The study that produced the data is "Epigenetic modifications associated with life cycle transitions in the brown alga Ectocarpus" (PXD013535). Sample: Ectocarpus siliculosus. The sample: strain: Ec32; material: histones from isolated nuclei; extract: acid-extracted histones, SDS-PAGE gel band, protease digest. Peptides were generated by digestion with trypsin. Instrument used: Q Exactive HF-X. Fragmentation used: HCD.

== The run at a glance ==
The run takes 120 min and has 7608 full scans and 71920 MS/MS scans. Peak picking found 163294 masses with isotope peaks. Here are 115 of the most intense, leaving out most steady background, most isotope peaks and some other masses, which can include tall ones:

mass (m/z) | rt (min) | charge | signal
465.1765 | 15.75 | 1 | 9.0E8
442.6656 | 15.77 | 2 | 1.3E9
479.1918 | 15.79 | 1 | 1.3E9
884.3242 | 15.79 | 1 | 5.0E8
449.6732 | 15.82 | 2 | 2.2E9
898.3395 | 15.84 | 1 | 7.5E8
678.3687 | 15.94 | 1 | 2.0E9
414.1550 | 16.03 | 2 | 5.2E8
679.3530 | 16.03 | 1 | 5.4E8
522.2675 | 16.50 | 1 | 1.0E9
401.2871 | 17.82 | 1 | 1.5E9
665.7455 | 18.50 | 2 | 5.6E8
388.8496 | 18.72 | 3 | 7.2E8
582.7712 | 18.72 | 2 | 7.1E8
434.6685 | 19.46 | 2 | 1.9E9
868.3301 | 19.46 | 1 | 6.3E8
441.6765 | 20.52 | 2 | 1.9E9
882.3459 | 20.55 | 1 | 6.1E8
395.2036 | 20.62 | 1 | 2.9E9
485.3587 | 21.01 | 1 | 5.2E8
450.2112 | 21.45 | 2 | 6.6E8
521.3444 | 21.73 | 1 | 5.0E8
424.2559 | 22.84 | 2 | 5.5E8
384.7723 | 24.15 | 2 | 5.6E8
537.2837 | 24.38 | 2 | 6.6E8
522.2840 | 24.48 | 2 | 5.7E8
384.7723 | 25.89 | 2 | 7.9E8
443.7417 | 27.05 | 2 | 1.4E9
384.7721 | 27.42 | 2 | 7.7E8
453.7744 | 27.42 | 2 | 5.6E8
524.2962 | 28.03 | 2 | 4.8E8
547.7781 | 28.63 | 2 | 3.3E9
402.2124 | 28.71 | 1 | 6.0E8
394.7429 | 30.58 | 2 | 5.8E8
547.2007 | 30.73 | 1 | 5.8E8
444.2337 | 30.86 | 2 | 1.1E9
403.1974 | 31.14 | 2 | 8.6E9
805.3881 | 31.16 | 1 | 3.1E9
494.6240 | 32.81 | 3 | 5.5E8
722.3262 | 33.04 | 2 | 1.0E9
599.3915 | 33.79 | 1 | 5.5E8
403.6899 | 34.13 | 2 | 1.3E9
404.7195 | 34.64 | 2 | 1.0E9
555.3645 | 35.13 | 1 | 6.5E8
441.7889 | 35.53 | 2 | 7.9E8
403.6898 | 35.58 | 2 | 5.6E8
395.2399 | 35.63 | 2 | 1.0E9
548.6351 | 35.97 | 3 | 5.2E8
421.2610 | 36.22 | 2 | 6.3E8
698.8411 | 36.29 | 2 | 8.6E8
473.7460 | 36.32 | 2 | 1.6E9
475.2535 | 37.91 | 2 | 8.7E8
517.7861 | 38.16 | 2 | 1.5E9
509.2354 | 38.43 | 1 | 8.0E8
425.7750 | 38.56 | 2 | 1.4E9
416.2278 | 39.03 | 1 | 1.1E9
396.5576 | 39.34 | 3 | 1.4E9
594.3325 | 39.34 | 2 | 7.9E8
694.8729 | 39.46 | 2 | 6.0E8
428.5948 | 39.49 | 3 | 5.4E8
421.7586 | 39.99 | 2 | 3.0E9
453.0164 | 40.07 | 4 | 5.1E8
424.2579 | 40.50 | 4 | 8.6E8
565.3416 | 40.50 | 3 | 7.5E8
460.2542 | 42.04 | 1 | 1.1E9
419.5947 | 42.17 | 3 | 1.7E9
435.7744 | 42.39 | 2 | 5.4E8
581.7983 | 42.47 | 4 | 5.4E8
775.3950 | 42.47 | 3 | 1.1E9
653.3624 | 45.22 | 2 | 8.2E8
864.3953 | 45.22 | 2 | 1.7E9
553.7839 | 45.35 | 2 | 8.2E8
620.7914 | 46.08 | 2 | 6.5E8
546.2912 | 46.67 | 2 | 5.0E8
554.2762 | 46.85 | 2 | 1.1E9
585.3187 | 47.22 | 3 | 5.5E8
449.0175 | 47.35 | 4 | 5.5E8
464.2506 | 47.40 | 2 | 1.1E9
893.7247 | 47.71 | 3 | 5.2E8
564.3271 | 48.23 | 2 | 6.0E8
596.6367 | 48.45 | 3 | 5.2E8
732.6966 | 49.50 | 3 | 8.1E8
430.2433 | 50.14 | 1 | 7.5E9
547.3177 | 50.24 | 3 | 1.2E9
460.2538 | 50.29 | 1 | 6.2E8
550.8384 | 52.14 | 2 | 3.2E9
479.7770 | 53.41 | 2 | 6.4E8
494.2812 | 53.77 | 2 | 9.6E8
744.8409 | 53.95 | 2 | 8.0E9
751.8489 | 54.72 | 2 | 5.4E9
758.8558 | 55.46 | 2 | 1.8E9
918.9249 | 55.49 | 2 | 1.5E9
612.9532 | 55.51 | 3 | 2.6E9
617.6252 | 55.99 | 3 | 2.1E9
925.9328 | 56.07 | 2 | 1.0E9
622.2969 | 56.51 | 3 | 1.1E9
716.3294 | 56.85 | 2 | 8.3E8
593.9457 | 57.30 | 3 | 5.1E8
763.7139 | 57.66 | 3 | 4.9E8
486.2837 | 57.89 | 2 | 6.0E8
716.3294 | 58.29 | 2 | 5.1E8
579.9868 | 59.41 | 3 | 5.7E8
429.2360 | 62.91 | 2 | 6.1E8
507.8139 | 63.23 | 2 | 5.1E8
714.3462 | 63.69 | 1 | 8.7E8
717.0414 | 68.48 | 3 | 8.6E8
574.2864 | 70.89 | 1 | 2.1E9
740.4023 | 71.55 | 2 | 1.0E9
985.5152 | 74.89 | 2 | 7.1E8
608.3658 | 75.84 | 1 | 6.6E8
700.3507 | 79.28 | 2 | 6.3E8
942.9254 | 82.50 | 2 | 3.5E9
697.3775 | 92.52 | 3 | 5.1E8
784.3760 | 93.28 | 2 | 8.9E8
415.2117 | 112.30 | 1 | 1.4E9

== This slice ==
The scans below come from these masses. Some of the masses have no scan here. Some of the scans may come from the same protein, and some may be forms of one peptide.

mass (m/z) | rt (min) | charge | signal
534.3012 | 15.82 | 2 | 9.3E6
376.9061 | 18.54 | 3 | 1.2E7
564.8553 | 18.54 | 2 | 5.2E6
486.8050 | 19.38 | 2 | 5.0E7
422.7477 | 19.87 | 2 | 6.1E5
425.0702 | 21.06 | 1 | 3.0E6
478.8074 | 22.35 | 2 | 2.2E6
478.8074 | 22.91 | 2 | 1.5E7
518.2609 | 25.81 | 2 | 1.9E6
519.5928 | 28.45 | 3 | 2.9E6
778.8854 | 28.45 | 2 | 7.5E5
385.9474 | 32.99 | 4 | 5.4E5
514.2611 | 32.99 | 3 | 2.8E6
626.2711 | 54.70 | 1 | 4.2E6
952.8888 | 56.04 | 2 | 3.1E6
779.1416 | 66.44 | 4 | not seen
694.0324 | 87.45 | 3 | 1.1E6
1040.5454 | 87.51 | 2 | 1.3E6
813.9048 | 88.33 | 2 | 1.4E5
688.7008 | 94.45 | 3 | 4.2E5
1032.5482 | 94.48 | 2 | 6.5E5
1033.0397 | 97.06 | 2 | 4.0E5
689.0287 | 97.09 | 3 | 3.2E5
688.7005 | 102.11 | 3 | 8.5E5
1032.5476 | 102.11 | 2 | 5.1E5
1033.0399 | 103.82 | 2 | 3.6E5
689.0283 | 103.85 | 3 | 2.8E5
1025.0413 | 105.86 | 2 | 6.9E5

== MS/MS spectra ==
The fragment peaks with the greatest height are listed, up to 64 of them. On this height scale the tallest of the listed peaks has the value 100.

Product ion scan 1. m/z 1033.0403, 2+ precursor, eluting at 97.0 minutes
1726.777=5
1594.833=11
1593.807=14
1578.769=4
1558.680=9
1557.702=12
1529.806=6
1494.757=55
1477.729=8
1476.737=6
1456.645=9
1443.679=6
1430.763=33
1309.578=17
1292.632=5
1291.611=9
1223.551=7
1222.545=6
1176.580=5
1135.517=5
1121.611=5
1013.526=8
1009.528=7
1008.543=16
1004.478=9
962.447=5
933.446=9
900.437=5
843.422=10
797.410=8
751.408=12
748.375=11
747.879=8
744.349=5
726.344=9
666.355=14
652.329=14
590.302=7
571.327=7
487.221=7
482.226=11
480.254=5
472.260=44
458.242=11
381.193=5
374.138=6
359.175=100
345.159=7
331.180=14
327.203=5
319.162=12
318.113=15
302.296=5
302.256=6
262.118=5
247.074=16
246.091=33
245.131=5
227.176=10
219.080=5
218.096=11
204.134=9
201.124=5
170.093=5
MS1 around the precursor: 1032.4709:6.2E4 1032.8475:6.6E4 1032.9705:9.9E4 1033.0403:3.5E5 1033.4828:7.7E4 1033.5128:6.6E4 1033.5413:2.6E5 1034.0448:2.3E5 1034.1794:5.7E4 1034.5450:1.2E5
Putative peptide: NMLIVPEM(ox)IGSIVGIYN(deam)GK
Match confidence: 0.99
Fragment assignments: b3 359.175, y14 1494.757, b4 472.260, b2 246.091, y10 1008.543, y6 652.329, y15 1593.807, a3 331.180, y7 751.408, y3 319.162, y4 482.226, a2 218.096, y14++ isotope 748.375, internal LI 227.176, y2 204.134, b7 797.410, y14++ 747.879, y14-NH3 1477.729, internal PEM(ox)I 487.221, b5 571.327, internal PEM(ox) 374.138, y14-H2O 1476.737, internal ML 245.131, y11 1121.611, internal SI 201.124

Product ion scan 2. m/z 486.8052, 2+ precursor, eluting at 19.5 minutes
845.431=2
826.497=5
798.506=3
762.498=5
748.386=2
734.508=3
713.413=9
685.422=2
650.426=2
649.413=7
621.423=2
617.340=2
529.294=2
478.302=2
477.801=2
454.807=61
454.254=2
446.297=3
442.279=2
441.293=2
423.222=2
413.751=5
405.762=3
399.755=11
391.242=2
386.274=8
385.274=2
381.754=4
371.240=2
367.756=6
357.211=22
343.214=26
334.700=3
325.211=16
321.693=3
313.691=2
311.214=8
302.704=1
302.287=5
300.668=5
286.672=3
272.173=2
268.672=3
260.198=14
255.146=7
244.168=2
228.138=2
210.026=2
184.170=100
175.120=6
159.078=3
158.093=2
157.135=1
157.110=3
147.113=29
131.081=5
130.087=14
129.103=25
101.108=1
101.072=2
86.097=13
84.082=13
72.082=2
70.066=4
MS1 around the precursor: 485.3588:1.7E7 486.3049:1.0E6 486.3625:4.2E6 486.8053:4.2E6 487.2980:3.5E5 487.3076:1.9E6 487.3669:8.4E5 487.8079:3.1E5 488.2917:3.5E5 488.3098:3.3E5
Putative peptide: RKPM(ox)ALIK
Match confidence: 0.95
Fragment assignments: precursor-CH4SO++ 454.807, y1 147.113, y1-H2O 129.103, b6++ 357.211, y2 260.198, y1-NH3 130.087, imm(L/I) 86.097, imm(K-NH3) 84.082, b6 713.413, b6-CH4SO 649.413, b7 826.497, b7++ 413.751, b7-CH4SO 762.498, b5++ 300.668, imm(P) 70.066, a7 798.506, a6 685.422, b4 529.294, precursor-H2O++ 477.801, imm(K) 101.108

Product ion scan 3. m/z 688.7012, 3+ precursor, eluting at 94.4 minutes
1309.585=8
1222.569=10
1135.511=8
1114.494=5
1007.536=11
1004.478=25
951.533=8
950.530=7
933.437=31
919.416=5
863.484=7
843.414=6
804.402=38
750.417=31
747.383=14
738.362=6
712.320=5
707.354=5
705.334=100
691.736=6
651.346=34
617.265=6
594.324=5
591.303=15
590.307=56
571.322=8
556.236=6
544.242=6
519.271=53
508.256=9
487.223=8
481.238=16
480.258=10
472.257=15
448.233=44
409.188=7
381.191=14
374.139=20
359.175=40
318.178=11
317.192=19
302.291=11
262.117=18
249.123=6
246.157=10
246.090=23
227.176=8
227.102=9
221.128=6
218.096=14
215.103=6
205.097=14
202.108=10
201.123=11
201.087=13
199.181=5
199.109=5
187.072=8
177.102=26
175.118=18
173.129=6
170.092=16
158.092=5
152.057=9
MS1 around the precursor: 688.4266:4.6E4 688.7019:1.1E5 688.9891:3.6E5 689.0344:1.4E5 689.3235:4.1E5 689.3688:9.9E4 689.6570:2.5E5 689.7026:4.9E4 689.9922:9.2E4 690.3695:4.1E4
Compared with scan 1, this peptide measures about 0.98 Da lighter. The peaks in common include scan 1's b2, b3, b4 and b5. Shifted by that mass: that scan's y3 to 318.178, y4 to 481.238, y6 to 651.346, y7 to 750.417, y10 to 1007.536.
Putative peptide: NMLIVPEM(ox)IGSIVGIYNGK
Match confidence: 0.99
Fragment assignments: b3 359.175, y6 651.346, y7 750.417, b2 246.090, internal PEM(ox) 374.139, y4 481.238, b4 472.257, a2 218.096, y14++ 747.383, y3 318.178, y10 1007.536, b5 571.322, internal PEM(ox)I 487.223, y9 isotope 951.533, y9 950.530, y8 863.484, internal PEM(ox)IG 544.242, y5 594.324

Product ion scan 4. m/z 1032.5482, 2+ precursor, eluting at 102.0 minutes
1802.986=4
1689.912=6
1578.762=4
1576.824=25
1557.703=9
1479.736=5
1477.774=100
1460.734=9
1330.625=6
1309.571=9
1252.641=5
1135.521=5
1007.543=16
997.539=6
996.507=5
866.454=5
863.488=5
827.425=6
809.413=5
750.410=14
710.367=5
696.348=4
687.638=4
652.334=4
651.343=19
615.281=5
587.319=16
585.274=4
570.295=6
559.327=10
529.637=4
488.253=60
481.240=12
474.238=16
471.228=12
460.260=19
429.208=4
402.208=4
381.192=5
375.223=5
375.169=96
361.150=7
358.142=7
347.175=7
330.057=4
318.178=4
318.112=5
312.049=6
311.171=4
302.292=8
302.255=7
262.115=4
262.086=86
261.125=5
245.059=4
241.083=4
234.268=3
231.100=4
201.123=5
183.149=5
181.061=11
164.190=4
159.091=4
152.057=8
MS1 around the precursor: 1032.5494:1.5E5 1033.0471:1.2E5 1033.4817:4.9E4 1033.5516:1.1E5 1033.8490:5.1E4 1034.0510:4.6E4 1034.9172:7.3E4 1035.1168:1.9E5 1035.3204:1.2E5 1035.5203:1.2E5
The same neutral mass as scan 3, in a different charge state, but 8 min later. A modification may sit on another residue here, which would move the fragments between the two sites. The peaks in common include that scan's y3, y4, y6, y7, y8 and y10.
Putative peptide: NM(ox)LIVPEMIGSIVGIYNGK
Match confidence: 0.99
Fragment assignments: y14 1477.774, b3 375.169, b2 262.086, b4 488.253, y15 1576.824, y6 651.343, a4 460.260, y10 1007.543, b5 587.319, y7 750.410, b4-NH3 471.228, y4 481.240, a5 559.327, y14-NH3 1460.734, b3-NH3 358.142, a3 347.175, y16 1689.912, b5-NH3 570.295, internal M(ox)L 261.125, internal SI 201.123, y8 863.488, internal PEMIGS 615.281, b3-CH4SO 311.171, y17 1802.986, y3 318.178, b2-NH3 245.059

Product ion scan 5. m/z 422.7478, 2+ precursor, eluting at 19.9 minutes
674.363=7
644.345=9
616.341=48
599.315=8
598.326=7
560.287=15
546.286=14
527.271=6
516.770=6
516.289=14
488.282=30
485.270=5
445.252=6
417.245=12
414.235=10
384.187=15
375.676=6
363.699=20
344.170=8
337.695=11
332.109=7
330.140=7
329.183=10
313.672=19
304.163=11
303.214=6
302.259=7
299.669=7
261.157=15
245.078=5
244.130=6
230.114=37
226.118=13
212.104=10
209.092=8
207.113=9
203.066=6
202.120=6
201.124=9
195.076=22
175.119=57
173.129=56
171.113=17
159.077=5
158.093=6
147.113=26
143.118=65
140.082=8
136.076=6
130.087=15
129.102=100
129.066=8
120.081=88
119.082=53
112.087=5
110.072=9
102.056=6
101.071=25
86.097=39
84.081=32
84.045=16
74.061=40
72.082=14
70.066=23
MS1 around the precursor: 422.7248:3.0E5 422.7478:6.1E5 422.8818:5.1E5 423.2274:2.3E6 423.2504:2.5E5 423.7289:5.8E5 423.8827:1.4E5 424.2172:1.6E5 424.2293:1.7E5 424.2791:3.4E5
Putative peptide: TAGLANAVK
Match confidence: 0.55
Close rivals: none of these - 0.45
Fragment assignments: y1-H2O 129.102, a1 74.061, imm(L/I) 86.097, b3 230.114, imm(K-NH3) 84.081, y1 147.113, y1-NH3 130.087, imm(V) 72.082, b5 414.235, b3-H2O 212.104, b7 599.315, a3 202.120, y5-NH3 485.270

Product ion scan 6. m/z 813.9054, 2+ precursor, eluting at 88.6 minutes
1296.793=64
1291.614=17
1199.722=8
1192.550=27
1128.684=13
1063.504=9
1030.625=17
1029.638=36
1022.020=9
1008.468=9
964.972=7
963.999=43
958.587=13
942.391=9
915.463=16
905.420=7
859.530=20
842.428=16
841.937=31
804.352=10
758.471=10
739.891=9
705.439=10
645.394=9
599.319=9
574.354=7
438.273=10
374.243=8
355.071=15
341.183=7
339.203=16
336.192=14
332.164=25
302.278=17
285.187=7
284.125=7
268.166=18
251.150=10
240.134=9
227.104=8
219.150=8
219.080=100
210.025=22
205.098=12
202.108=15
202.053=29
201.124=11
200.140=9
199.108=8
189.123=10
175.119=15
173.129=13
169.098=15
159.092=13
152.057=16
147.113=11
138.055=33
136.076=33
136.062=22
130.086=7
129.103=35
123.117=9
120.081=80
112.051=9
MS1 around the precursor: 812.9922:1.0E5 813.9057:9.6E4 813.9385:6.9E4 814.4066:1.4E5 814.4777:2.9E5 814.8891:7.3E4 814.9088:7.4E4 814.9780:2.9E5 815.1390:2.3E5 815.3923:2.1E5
Putative peptide: HLPVIDDDTGEVFGL
Match confidence: 0.85
Close rivals: none of these - 0.15
Fragment assignments: imm(F) 120.081, b11 1192.550, b12 1291.614, y3 336.192, y2 189.123, b2 251.150, b10 1063.504

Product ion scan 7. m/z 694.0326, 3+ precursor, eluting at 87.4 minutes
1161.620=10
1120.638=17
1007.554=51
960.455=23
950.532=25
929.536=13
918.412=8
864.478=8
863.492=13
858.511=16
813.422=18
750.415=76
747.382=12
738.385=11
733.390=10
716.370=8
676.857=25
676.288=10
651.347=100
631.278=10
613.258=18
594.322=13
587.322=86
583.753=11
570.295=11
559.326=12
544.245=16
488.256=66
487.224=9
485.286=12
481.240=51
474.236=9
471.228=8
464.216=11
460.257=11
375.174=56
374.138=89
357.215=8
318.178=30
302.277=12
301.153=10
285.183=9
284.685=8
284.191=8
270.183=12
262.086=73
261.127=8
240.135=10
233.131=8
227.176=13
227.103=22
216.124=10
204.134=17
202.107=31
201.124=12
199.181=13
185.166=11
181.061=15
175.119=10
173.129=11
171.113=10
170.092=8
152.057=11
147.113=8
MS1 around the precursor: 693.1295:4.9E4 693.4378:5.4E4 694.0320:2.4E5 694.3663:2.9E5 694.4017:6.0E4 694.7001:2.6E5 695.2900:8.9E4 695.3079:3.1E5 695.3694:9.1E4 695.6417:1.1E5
Compared with scan 4, this peptide measures about 15.99 Da heavier. Shared peaks include that scan's b4, b5, y3, y4, y6, y7, y8 and y10.
Putative peptide: NM(ox)LIVPEM(ox)IGSIVGIYNGK
Match confidence: 0.99
Fragment assignments: y6 651.347, internal PEM(ox) 374.138, b5 587.322, y7 750.415, b2 262.086, b4 488.256, b3 375.174, y10 1007.554, y4 481.240, y3 318.178, y9 950.532, b8 960.455, internal PE 227.103, b7 813.422, y11 1120.638, y2 204.134, internal PEM(ox)IG 544.245, y8 863.492, internal LI 227.176, internal LI-CO 199.181, y5 594.322, y14++ 747.382, internal SI 201.124, internal IVG 270.183, a5 559.326, internal SI-CO 173.129, y4-NH3 464.216, y14-H2O++ 738.385, b5-NH3 570.295, a4 460.257, y3-NH3 301.153, internal PEM(ox)IGS 631.278, internal IG 171.113, y7-NH3 733.390, internal PEM(ox)I 487.224, b4-NH3 471.228, y1 147.113, internal GSIV 357.215, internal M(ox)L 261.127, internal M(ox)L-CO 233.131

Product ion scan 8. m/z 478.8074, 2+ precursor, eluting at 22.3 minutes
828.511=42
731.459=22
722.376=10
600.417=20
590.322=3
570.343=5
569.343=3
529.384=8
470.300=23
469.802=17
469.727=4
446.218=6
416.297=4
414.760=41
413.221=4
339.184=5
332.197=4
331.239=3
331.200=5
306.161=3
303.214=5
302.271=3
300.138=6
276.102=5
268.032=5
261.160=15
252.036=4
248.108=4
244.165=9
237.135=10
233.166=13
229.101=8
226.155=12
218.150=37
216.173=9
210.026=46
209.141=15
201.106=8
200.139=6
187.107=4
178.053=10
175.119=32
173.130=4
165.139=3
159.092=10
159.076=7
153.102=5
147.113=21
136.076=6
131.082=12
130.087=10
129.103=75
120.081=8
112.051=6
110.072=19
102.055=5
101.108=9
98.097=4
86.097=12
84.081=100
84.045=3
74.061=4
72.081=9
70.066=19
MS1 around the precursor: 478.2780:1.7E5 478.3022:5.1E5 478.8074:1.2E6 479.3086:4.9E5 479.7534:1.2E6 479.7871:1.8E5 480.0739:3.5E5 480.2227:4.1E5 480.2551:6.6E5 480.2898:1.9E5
Putative peptide: KPMALIKR
Match confidence: 0.99
Fragment assignments: imm(K-NH3) 84.081, y7 828.511, y7++ 414.760, y1 175.119, precursor-NH3++ 470.300, y6 731.459, y5 600.417, imm(P) 70.066, precursor-H2O++ 469.802, b2 226.155, imm(L/I) 86.097, a1 101.108, y4 529.384, internal PMA 300.138, b3-H2O 339.184, y2 303.214, y3 416.297, internal PMAL 413.221

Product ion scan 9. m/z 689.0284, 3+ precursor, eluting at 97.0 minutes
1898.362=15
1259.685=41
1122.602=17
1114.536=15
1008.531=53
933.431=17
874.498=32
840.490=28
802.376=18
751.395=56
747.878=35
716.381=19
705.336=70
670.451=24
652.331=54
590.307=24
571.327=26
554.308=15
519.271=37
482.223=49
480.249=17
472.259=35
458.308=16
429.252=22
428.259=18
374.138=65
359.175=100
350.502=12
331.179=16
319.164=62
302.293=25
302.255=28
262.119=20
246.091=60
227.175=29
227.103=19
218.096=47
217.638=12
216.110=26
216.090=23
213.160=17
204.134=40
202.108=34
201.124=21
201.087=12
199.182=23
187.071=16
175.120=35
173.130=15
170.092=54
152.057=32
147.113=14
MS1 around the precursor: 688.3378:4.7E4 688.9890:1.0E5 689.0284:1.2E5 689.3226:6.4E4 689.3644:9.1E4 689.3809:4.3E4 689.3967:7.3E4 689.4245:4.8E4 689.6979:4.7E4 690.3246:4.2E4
The same neutral mass as scan 1, in a different charge state and at about the same time. Shared peaks include that scan's b5, y2, y3, y4, y6, y7, y10 and y14++.
Putative peptide: NMLIVPEM(ox)IGSIVGIYN(deam)GK
Match confidence: 0.99
Fragment assignments: b3 359.175, internal PEM(ox) 374.138, y3 319.164, b2 246.091, y7 751.395, y6 652.331, y10 1008.531, y4 482.223, a2 218.096, y2 204.134, b4 472.259, y14++ 747.878, internal LI 227.175, b5 571.327, internal LI-CO 199.182, internal SI 201.124, internal PE 227.103, internal IV 213.160, a3 331.179, internal SI-CO 173.130, y1 147.113

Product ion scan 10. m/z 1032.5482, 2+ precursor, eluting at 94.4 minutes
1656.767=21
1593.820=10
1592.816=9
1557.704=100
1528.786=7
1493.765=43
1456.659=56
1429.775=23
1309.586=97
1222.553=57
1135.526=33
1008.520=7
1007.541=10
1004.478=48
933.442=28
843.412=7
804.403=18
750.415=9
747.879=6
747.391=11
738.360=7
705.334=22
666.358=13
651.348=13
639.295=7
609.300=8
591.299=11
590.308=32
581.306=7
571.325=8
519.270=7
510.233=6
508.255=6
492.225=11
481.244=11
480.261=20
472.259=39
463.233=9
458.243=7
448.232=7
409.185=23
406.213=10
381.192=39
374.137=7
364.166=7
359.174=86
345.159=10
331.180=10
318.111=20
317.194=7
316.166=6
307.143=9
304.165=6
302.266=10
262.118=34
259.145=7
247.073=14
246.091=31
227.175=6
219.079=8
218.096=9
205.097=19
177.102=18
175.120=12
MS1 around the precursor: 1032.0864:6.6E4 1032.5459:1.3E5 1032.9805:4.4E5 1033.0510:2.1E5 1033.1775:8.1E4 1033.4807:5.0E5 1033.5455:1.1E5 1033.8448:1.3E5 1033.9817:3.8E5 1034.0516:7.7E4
The same precursor as scan 4, but 8 min earlier. A modification may sit on another residue here, which would move the fragments between the two sites. Shared peaks include scan 4's y4, y6, y7 and y10.
Putative peptide: NMLIVPEM(ox)IGSIVGIYNGK
Match confidence: 0.90
Fragment assignments: b3 359.174, y14 1493.765, b4 472.259, b2 246.091, y14-CH4SO 1429.775, y6 651.348, y4 481.244, y14++ 747.391, a3 331.180, y15 isotope 1593.820, y10 1007.541, y15 1592.816, a2 218.096, y4-H2O 463.233, y7 750.415, b5 571.325, internal PEM(ox) 374.137

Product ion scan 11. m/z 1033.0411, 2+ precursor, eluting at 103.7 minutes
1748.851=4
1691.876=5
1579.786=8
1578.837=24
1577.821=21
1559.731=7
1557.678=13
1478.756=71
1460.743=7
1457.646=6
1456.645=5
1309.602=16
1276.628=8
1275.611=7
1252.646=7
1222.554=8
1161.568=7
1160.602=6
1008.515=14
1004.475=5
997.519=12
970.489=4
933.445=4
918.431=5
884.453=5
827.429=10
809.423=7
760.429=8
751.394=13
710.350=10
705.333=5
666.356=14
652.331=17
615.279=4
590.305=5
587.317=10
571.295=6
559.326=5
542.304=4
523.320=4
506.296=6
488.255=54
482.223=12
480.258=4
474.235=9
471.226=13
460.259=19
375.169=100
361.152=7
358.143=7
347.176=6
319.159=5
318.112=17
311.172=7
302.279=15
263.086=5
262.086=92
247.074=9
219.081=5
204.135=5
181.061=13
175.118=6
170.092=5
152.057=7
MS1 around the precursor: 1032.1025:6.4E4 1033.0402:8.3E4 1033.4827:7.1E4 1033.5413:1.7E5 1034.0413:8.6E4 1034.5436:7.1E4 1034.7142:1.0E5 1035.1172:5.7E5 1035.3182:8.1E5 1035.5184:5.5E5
The same precursor as scan 1, but 7 min later. A modification may sit on another residue here, which would move the fragments between the two sites. Recurring here: that scan's y2, y3, y4, y6 and y7.
Putative peptide: NM(ox)LIVPEMIGSIVGIYN(deam)GK
Match confidence: 0.98
Fragment assignments: b3 375.169, b2 262.086, y14 1478.756, b4 488.255, y15 isotope 1578.837, y15 1577.821, a4 460.259, y6 652.331, b6-H2O 666.356, b4-NH3 471.226, y7 751.394, y4 482.223, b5 587.317, b3-CH4SO 311.172, y12 1252.646, b3-NH3 358.143, y14-H2O 1460.743, a3 347.176, y2 204.135, y3 319.159, a5 559.326, b5-CH4SO 523.320, internal PEMIGS 615.279

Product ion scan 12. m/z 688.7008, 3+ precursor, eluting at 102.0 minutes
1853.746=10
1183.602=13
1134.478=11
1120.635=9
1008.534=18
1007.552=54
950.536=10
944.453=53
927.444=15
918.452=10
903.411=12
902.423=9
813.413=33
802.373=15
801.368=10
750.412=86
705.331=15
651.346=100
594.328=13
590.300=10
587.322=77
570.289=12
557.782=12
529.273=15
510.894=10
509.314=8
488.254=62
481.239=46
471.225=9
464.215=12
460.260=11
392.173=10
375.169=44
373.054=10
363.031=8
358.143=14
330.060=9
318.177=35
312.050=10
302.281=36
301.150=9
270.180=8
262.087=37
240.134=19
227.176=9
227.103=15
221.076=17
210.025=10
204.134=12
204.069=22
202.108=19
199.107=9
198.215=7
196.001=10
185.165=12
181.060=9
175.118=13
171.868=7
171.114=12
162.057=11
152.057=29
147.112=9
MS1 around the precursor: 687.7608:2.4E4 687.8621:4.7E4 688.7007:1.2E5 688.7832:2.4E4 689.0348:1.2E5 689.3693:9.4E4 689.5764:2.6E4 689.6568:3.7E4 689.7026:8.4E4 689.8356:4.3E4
Same precursor as scan 3, but 8 min later. A modification may sit on another residue here, which would move the fragments between the two sites. Shared peaks include that scan's y3, y4, y5, y6, y7, y9 and y10.
Putative peptide: NM(ox)LIVPEMIGSIVGIYNGK
Match confidence: 0.99
Fragment assignments: y6 651.346, y7 750.412, b5 587.322, b4 488.254, y10 1007.552, b8 944.453, y4 481.239, b3 375.169, b2 262.087, y3 318.177, b7 813.413, b8-NH3 927.444, internal PE 227.103, b3-NH3 358.143, y5 594.328, y4-NH3 464.215, internal IG 171.114, b5-NH3 570.289, y2 204.134, a4 460.260, y9 950.536, y11 1120.635, y3-NH3 301.150, internal PE-CO 199.107, b4-NH3 471.225, y1 147.112, internal LI 227.176, internal IVG 270.180

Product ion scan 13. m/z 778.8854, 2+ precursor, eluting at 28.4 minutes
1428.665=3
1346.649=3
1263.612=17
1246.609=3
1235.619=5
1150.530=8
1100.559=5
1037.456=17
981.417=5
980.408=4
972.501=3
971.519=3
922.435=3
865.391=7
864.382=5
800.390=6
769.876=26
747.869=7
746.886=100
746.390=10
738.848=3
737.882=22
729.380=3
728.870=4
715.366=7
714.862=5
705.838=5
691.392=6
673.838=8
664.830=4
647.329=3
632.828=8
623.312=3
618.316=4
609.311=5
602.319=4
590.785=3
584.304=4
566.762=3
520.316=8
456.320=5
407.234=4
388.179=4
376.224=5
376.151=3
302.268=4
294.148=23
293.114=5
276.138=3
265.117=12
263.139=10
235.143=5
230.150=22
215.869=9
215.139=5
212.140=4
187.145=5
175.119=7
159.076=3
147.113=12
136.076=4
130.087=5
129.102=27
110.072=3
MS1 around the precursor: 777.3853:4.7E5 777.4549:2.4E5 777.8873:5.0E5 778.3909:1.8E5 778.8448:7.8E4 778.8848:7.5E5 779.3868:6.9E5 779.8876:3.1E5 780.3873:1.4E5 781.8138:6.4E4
Putative peptide: EYTKERDDLLM(ox)K
Match confidence: 0.99
Fragment assignments: precursor-CH4SO++ 746.886, y1-H2O 129.102, precursor-H2O++ 769.876, y2 294.148, y2-CH4SO 230.150, b10 1263.612, b8 1037.456, a2 265.117, y1 147.113, y4 520.316, b9 1150.530, y10++ 632.828, b11++ 705.838, y4-CH4SO 456.320, y1-NH3 130.087, b2 293.114, a10 1235.619, imm(Y) 136.076, y5-NH3 618.316, y3 407.234, b3-H2O 376.151, b9-H2O++ 566.762, b10-H2O++ 623.312, b10-NH3 1246.609, b7 922.435, y2-H2O 276.138, y8-CH4SO 971.519

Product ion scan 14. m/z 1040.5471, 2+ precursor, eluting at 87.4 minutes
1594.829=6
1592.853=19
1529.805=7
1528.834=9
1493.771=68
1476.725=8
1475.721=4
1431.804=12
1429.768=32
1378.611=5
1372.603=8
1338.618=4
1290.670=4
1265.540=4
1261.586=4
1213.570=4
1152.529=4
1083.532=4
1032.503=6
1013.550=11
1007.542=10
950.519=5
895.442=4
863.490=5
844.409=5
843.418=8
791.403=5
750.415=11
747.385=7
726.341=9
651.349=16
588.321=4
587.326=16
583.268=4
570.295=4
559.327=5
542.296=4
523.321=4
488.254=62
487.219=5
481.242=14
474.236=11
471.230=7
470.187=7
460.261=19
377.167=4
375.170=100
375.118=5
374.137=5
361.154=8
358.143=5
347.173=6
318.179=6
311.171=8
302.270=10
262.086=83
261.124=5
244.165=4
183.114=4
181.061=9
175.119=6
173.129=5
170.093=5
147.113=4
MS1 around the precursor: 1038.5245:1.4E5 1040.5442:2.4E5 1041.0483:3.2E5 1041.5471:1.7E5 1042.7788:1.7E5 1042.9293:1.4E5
The same neutral mass as scan 7, in a different charge state and at about the same time. Recurring here: scan 7's y3, y4, y6, y7, y8, y9, y10 and y14++.
Putative peptide: NM(ox)LIVPEM(ox)IGSIVGIYNGK
Match confidence: 0.99
Fragment assignments: b3 375.170, b2 262.086, y14 1493.771, b4 488.254, b13 1429.768, y15 1592.853, a4 460.261, y6 651.349, b5 587.326, y4 481.242, y7 750.415, y10 1007.542, y15-CH4SO 1528.834, y14-NH3 1476.725, b3-CH4SO 311.171, y14++ 747.385, b4-NH3 471.230, a3 347.173, y3 318.179, a5 559.327, internal PEM(ox) 374.137, y9 950.519, b3-NH3 358.143, y8 863.490, y1 147.113, b5-NH3 570.295, b5-CH4SO 523.321

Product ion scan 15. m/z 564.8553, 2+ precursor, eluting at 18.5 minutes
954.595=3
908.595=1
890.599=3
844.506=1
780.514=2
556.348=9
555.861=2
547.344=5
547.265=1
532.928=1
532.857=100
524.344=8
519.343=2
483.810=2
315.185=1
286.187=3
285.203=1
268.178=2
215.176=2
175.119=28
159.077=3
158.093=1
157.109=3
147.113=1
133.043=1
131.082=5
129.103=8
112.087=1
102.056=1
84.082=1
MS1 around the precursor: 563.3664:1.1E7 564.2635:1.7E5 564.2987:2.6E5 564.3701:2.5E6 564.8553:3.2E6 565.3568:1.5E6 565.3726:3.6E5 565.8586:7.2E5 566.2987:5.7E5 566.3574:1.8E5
Putative peptide: RKPM(ox)ALIKR
Match confidence: 0.90
Fragment assignments: precursor-CH4SO++ 532.857, y1 175.119, precursor-NH3++ 556.348, y1-H2O 157.109, b8-CH4SO 890.599, y2-NH3 286.187, b8 954.595, y7-CH4SO 780.514, precursor-H2O++ 555.861, b2-NH3 268.178, imm(R-NH3) 112.087, imm(K-NH3) 84.082, y7 844.506, y1-NH3 158.093, b2 285.203

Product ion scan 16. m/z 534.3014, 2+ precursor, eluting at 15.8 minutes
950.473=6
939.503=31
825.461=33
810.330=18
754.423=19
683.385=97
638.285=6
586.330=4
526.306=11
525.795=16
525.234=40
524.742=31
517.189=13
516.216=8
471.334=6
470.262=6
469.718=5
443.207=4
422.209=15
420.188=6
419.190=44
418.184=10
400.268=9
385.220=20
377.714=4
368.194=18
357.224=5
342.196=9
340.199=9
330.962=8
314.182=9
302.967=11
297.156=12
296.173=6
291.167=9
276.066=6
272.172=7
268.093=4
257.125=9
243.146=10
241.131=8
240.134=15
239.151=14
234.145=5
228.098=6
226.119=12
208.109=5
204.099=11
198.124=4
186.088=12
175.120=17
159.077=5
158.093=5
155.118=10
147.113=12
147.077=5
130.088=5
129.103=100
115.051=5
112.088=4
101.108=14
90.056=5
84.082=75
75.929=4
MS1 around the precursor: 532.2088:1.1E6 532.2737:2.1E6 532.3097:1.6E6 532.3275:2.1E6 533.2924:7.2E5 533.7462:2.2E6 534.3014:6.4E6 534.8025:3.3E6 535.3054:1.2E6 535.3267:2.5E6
Putative peptide: KNAAPGEKPR
Match confidence: 0.99
Fragment assignments: y6 683.385, imm(K-NH3) 84.082, y8 825.461, y9 939.503, b4 385.220, y7 754.423, b4-NH3 368.194, y1 175.120, precursor-NH3++ 525.795, internal AAP 240.134, a1 101.108, b2-NH3 226.119, b3-NH3 297.156, b2 243.146, b3 314.182, internal NAA 257.125, y6++ 342.196, y3 400.268, y2 272.172, b3-H2O 296.173, y1-NH3 158.093, a4 357.224, y5 586.330, y7++ 377.714, imm(R-NH3) 112.088
Probable second peptide in the scan: QKGDTDMGSK/2 at m/z 533.75, with y1 147.113, y2 234.145, y3 291.167, y4 422.209, y6 638.285, y8 810.330

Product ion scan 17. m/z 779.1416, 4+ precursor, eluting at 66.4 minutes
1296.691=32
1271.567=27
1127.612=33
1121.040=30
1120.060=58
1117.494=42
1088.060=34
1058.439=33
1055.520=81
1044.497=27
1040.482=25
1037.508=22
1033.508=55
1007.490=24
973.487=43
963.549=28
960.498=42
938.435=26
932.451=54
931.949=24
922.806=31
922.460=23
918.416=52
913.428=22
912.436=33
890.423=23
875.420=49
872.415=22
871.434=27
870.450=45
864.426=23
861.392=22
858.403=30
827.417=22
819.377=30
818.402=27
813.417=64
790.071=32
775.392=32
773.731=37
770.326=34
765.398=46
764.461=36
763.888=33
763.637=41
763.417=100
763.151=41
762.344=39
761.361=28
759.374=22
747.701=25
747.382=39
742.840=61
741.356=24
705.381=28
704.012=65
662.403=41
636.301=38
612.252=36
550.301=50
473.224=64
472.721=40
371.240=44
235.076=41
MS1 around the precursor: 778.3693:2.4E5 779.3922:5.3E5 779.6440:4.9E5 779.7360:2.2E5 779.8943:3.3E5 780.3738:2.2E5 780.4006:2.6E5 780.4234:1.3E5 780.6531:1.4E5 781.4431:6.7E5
Putative peptide: SM(ox)NGVEIKPEM(ox)VGHYLGEFSITYKPVR
Match confidence: 0.90
Fragment assignments: y19++ 1120.060, b8 875.420, y22+++ 870.450, y3 371.240, y25+++ 960.498, y5 662.403, b2 235.076, b14-H2O++ 762.344, y19-CH4SO++ 1088.060, y11 1296.691, b8-NH3 858.403, y12++ 705.381, y8 963.549, b23+++ 872.415

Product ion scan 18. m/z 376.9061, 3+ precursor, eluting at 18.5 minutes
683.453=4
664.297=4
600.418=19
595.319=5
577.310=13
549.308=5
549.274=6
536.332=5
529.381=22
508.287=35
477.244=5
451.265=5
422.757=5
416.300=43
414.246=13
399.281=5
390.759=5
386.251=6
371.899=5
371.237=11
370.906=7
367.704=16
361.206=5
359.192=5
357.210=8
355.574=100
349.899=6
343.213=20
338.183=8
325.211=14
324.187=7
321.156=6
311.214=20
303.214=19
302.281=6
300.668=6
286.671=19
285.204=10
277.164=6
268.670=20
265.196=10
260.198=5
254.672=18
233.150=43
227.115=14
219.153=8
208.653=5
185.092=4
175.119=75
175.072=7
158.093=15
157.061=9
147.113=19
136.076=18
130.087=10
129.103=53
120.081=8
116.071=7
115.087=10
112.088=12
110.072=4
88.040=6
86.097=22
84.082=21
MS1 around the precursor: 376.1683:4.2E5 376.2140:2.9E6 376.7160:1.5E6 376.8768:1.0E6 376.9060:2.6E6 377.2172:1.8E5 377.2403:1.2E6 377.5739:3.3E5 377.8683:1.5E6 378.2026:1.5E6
Compared with scan 2, the neutral mass is about 156.10 Da heavier. Shared peaks include scan 2's b5++ and b6++. Shifted by that mass: scan 2's y1 to 303.214 (y2 here), y2 to 416.300 (y3 here).
Putative peptide: RKPM(ox)ALIKR
Match confidence: 0.99
Fragment assignments: precursor-CH4SO+++ 355.574, y1 175.119, y3 416.300, y4 529.381, imm(L/I) 86.097, imm(K-NH3) 84.082, y2 303.214, y5 600.418, y1-NH3 158.093, y7-NH3++ 414.246, imm(R-NH3) 112.088, y4++ 265.196, b2 285.204, b6++ 357.210, precursor-H2O+++ 370.906, b5++ 300.668, b5-CH4SO 536.332, y7++ 422.757, y7-CH4SO++ 390.759, y3++ 208.653, y6-CH4SO 683.453

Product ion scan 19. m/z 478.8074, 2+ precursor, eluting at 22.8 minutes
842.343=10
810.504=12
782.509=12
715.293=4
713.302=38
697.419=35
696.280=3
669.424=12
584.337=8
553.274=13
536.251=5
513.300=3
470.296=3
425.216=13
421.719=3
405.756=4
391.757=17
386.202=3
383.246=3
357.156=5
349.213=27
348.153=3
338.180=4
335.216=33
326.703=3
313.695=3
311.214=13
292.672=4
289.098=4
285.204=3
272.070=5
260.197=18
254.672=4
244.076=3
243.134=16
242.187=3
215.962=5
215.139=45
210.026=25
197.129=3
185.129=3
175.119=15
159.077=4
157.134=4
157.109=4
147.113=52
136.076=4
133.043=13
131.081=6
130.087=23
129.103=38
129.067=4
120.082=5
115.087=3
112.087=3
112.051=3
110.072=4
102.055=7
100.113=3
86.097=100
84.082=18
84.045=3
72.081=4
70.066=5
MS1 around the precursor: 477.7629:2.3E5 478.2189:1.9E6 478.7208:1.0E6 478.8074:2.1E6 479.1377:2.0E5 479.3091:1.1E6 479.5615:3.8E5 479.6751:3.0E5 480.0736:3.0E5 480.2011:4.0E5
Relative to scan 2, this peptide measures about 16.00 Da lighter. The peaks in common include scan 2's y1 and y2. Moved by the same mass, divided by the ion's charge: scan 2's b4 to 513.300, b5++ to 292.672, b6 to 697.419, b6++ to 349.213, b7 to 810.504.
Putative peptide: RKPMALIK
Match confidence: 0.90
Fragment assignments: imm(L/I) 86.097, y1 147.113, y1-H2O 129.103, b6 697.419, b6++ 349.213, y1-NH3 130.087, y2 260.197, imm(K-NH3) 84.082, b7 810.504, a7 782.509, a6 669.424, b5 584.337, imm(P) 70.066, b5++ 292.672, b7++ 405.756, y2-H2O 242.187, precursor-NH3++ 470.296, b2 285.204, b4 513.300, imm(R-NH3) 112.087
Probable second peptide in the scan: LEC(cam)QSYR/2 at m/z 478.22, with y1 175.119, b2 243.134, y2 338.180, y3 425.216, y4 553.274, y5 713.302, y6 842.343

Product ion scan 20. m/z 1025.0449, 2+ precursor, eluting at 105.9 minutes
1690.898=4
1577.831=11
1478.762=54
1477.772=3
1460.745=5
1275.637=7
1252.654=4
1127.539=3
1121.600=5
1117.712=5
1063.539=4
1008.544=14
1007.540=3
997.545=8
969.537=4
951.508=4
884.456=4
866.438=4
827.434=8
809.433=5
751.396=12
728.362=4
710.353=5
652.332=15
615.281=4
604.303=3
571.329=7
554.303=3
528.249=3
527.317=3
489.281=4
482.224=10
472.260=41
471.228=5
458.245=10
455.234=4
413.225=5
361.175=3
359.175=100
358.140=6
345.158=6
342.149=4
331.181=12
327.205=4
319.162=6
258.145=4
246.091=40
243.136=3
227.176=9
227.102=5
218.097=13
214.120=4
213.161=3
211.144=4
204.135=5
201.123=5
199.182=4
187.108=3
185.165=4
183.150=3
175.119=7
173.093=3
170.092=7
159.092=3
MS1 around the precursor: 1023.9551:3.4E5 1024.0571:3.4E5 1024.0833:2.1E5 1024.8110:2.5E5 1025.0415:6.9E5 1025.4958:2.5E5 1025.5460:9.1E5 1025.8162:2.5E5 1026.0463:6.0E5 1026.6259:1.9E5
Relative to scan 9, this peptide measures about 15.99 Da lighter. The peaks in common include scan 9's b4, b5, y2, y3, y4, y6, y7 and y10.
Putative peptide: NMLIVPEMIGSIVGIYN(deam)GK
Match confidence: 0.99
Fragment assignments: b3 359.175, y14 1478.762, b4 472.260, b2 246.091, y6 652.332, y10 1008.544, a2 218.097, y7 751.396, a3 331.181, y15 1577.831, y4 482.224, internal LI 227.176, b5 571.329, y3 319.162, internal PE 227.102, internal PEMI 471.228, internal SI 201.123, y2 204.135, y14-H2O 1460.745, internal LI-CO 199.182, b3-NH3 342.149, internal IV-CO 185.165, y9 951.508, y12 1252.654, b4-NH3 455.234, internal IGS 258.145, internal PEMIGS 615.281, y16 1690.898, internal IV 213.161, y2-NH3 187.108, internal PEMIG 528.249, b5-NH3 554.303

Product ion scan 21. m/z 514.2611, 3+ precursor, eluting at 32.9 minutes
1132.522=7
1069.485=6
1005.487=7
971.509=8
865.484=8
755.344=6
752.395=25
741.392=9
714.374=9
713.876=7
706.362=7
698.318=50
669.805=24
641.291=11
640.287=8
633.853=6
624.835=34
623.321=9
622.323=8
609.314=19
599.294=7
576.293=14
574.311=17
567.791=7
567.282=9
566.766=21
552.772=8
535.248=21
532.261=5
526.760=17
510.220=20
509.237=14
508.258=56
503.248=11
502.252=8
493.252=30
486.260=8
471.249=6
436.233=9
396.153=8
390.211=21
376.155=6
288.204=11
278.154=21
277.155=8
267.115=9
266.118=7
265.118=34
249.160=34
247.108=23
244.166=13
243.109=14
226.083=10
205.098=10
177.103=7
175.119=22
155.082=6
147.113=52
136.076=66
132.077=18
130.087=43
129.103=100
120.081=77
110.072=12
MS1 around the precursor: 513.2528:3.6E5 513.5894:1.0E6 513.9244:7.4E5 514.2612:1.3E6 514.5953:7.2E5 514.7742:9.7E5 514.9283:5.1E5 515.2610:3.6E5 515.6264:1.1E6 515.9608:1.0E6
Compared with scan 13, this peptide measures about 15.99 Da lighter. Shared peaks include scan 13's y1. Moved by the same mass, divided by the ion's charge: scan 13's y2 to 278.154, y10++ to 624.835.
Putative peptide: EYTKERDDLLMK
Match confidence: 0.90
Fragment assignments: y1-H2O 129.103, imm(Y) 136.076, precursor-H2O+++ 508.258, y1 147.113, y1-NH3 130.087, a2 265.118, y10++ 624.835, y2 278.154, b9-H2O++ 566.766, y9++ 574.311, b9-H2O 1132.522, y11++ 706.362, b3-H2O 376.155, y11+++ 471.249

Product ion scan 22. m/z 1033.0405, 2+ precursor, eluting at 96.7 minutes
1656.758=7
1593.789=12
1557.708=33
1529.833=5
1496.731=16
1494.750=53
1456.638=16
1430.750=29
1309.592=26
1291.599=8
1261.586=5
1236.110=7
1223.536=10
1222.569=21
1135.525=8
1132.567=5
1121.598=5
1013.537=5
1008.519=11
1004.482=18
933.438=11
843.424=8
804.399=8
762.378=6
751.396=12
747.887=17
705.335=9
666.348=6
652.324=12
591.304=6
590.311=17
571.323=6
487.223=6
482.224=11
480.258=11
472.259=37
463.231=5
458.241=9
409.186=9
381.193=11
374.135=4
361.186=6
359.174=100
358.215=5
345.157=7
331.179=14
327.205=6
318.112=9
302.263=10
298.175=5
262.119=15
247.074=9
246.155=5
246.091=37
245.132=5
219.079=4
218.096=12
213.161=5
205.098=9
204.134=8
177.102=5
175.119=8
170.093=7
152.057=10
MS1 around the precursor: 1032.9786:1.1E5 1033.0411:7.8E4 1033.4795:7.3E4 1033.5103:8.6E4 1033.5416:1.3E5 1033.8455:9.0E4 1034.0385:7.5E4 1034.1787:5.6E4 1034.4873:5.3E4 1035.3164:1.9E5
The same precursor as scan 1 and at about the same time. The peaks in common include that scan's b3, b4, b5, y2, y4, y6, y7 and y14.
Putative peptide: NMLIVPEM(ox)IGSIVGIYN(deam)GK
Match confidence: 0.95
Fragment assignments: b3 359.174, y14 1494.750, b4 472.259, b2 246.091, y14-CH4SO 1430.750, a3 331.179, y6 652.324, y7 751.396, a2 218.096, y4 482.224, y2 204.134, internal PEM(ox)I 487.223, b5 571.323, internal IV 213.161, internal MLI 358.215, internal ML 245.132, internal PEM(ox) 374.135

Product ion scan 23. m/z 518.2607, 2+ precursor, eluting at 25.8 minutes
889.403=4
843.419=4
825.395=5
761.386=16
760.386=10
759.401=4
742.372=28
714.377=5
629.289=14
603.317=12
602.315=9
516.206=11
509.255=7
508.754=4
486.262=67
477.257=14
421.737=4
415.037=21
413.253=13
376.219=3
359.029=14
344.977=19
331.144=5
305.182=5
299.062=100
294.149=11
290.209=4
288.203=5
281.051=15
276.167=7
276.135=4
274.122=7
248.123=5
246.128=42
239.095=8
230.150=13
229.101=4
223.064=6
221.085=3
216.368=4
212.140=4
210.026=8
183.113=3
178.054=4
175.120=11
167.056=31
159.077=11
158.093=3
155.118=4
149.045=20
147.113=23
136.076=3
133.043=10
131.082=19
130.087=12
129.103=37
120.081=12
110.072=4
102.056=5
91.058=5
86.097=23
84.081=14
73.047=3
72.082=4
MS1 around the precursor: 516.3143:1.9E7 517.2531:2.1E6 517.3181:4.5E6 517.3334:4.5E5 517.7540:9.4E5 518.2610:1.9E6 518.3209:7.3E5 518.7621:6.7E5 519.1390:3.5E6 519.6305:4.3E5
Against scan 13, the neutral mass is about 521.25 Da lighter. Recurring here: that scan's y1 and y2. Moved by the same mass: that scan's b8 to 516.206 (b4 here), b9 to 629.289 (b5 here), b10 to 742.372 (b6 here).
Putative peptide: ERDDLLM(ox)K
Match confidence: 0.99
Fragment assignments: precursor-CH4SO++ 486.262, y1-H2O 129.103, b6 742.372, y1 147.113, imm(L/I) 86.097, b5 629.289, imm(K-NH3) 84.081, y2-CH4SO 230.150, y1-NH3 130.087, y2 294.149, b4 516.206, precursor-H2O++ 509.255, a1 102.056, a6 714.377, b7 889.403
Probable second peptide in the scan: C(cam)LGTPEATGK/2 at m/z 517.25, with b2 274.122, y3 305.182, b3 331.144, y4 376.219, y6 602.315, y8 760.386

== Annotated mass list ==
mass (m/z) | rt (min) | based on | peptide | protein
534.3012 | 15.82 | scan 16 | KNAAPGEKPR | Ribosomal protein S15 (D7FXQ7)
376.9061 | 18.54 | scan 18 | RKPM(ox)ALIKR | Ribosomal protein S15 (D7FXQ7)
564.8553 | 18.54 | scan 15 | RKPM(ox)ALIKR | Ribosomal protein S15 (D7FXQ7)
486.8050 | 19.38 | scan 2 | RKPM(ox)ALIK | Ribosomal protein S15 (D7FXQ7)
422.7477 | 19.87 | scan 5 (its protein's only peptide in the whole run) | TAGLANAVK (uncertain) | FAP, if the peptide is right (rests on one peptide)
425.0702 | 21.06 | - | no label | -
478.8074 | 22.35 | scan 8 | KPMALIKR | Ribosomal protein S15 (D7FXQ7)
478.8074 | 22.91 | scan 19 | RKPMALIK | Ribosomal protein S15 (D7FXQ7)
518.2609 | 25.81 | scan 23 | ERDDLLM(ox)K | CBS domain-containing protein (D7FXG6)
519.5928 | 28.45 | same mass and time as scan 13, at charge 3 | EYTKERDDLLM(ox)K | CBS domain-containing protein (D7FXG6)
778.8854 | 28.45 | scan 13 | EYTKERDDLLM(ox)K | CBS domain-containing protein (D7FXG6)
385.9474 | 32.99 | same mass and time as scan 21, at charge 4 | EYTKERDDLLMK | CBS domain-containing protein (D7FXG6)
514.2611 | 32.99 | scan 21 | EYTKERDDLLMK | CBS domain-containing protein (D7FXG6)
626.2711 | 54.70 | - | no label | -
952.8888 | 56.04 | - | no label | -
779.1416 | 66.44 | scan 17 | SM(ox)NGVEIKPEM(ox)VGHYLGEFSITYKPVR | Ribosomal protein S15 (D7FXQ7)
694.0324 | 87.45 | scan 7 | NM(ox)LIVPEM(ox)IGSIVGIYNGK | Ribosomal protein S15 (D7FXQ7)
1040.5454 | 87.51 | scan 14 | NM(ox)LIVPEM(ox)IGSIVGIYNGK | Ribosomal protein S15 (D7FXQ7)
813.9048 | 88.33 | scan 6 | HLPVIDDDTGEVFGL | CBS domain-containing protein (D7FXG6)
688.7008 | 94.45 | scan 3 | NMLIVPEM(ox)IGSIVGIYNGK | Ribosomal protein S15 (D7FXQ7)
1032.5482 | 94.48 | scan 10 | NMLIVPEM(ox)IGSIVGIYNGK | Ribosomal protein S15 (D7FXQ7)
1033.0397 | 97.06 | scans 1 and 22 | NMLIVPEM(ox)IGSIVGIYN(deam)GK | Ribosomal protein S15 (D7FXQ7)
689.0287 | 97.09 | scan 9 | NMLIVPEM(ox)IGSIVGIYN(deam)GK | Ribosomal protein S15 (D7FXQ7)
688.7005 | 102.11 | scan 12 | NM(ox)LIVPEMIGSIVGIYNGK | Ribosomal protein S15 (D7FXQ7)
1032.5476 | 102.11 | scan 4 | NM(ox)LIVPEMIGSIVGIYNGK | Ribosomal protein S15 (D7FXQ7)
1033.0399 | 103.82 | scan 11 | NM(ox)LIVPEMIGSIVGIYN(deam)GK | Ribosomal protein S15 (D7FXQ7)
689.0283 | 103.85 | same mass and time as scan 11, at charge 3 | NM(ox)LIVPEMIGSIVGIYN(deam)GK | Ribosomal protein S15 (D7FXQ7)
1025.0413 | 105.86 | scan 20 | NMLIVPEMIGSIVGIYN(deam)GK | Ribosomal protein S15 (D7FXQ7)

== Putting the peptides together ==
- Scans 1, 2, 3, 4, 7, 8, 9, 10, 11, 12, 14, 15, 16, 17, 18, 19, 20 and 22: 6 peptides of Ribosomal protein S15 (Esi_0033_0018, D7FXQ7). These scans cover residues 22-30, 36-45 and 53-98 of its 116 residues.
- Scans 6, 13, 21 and 23: 3 peptides of CBS domain-containing protein (Esi_0327_0031, D7FXG6). These scans cover residues 75-89 and 98-109 of its 118 residues.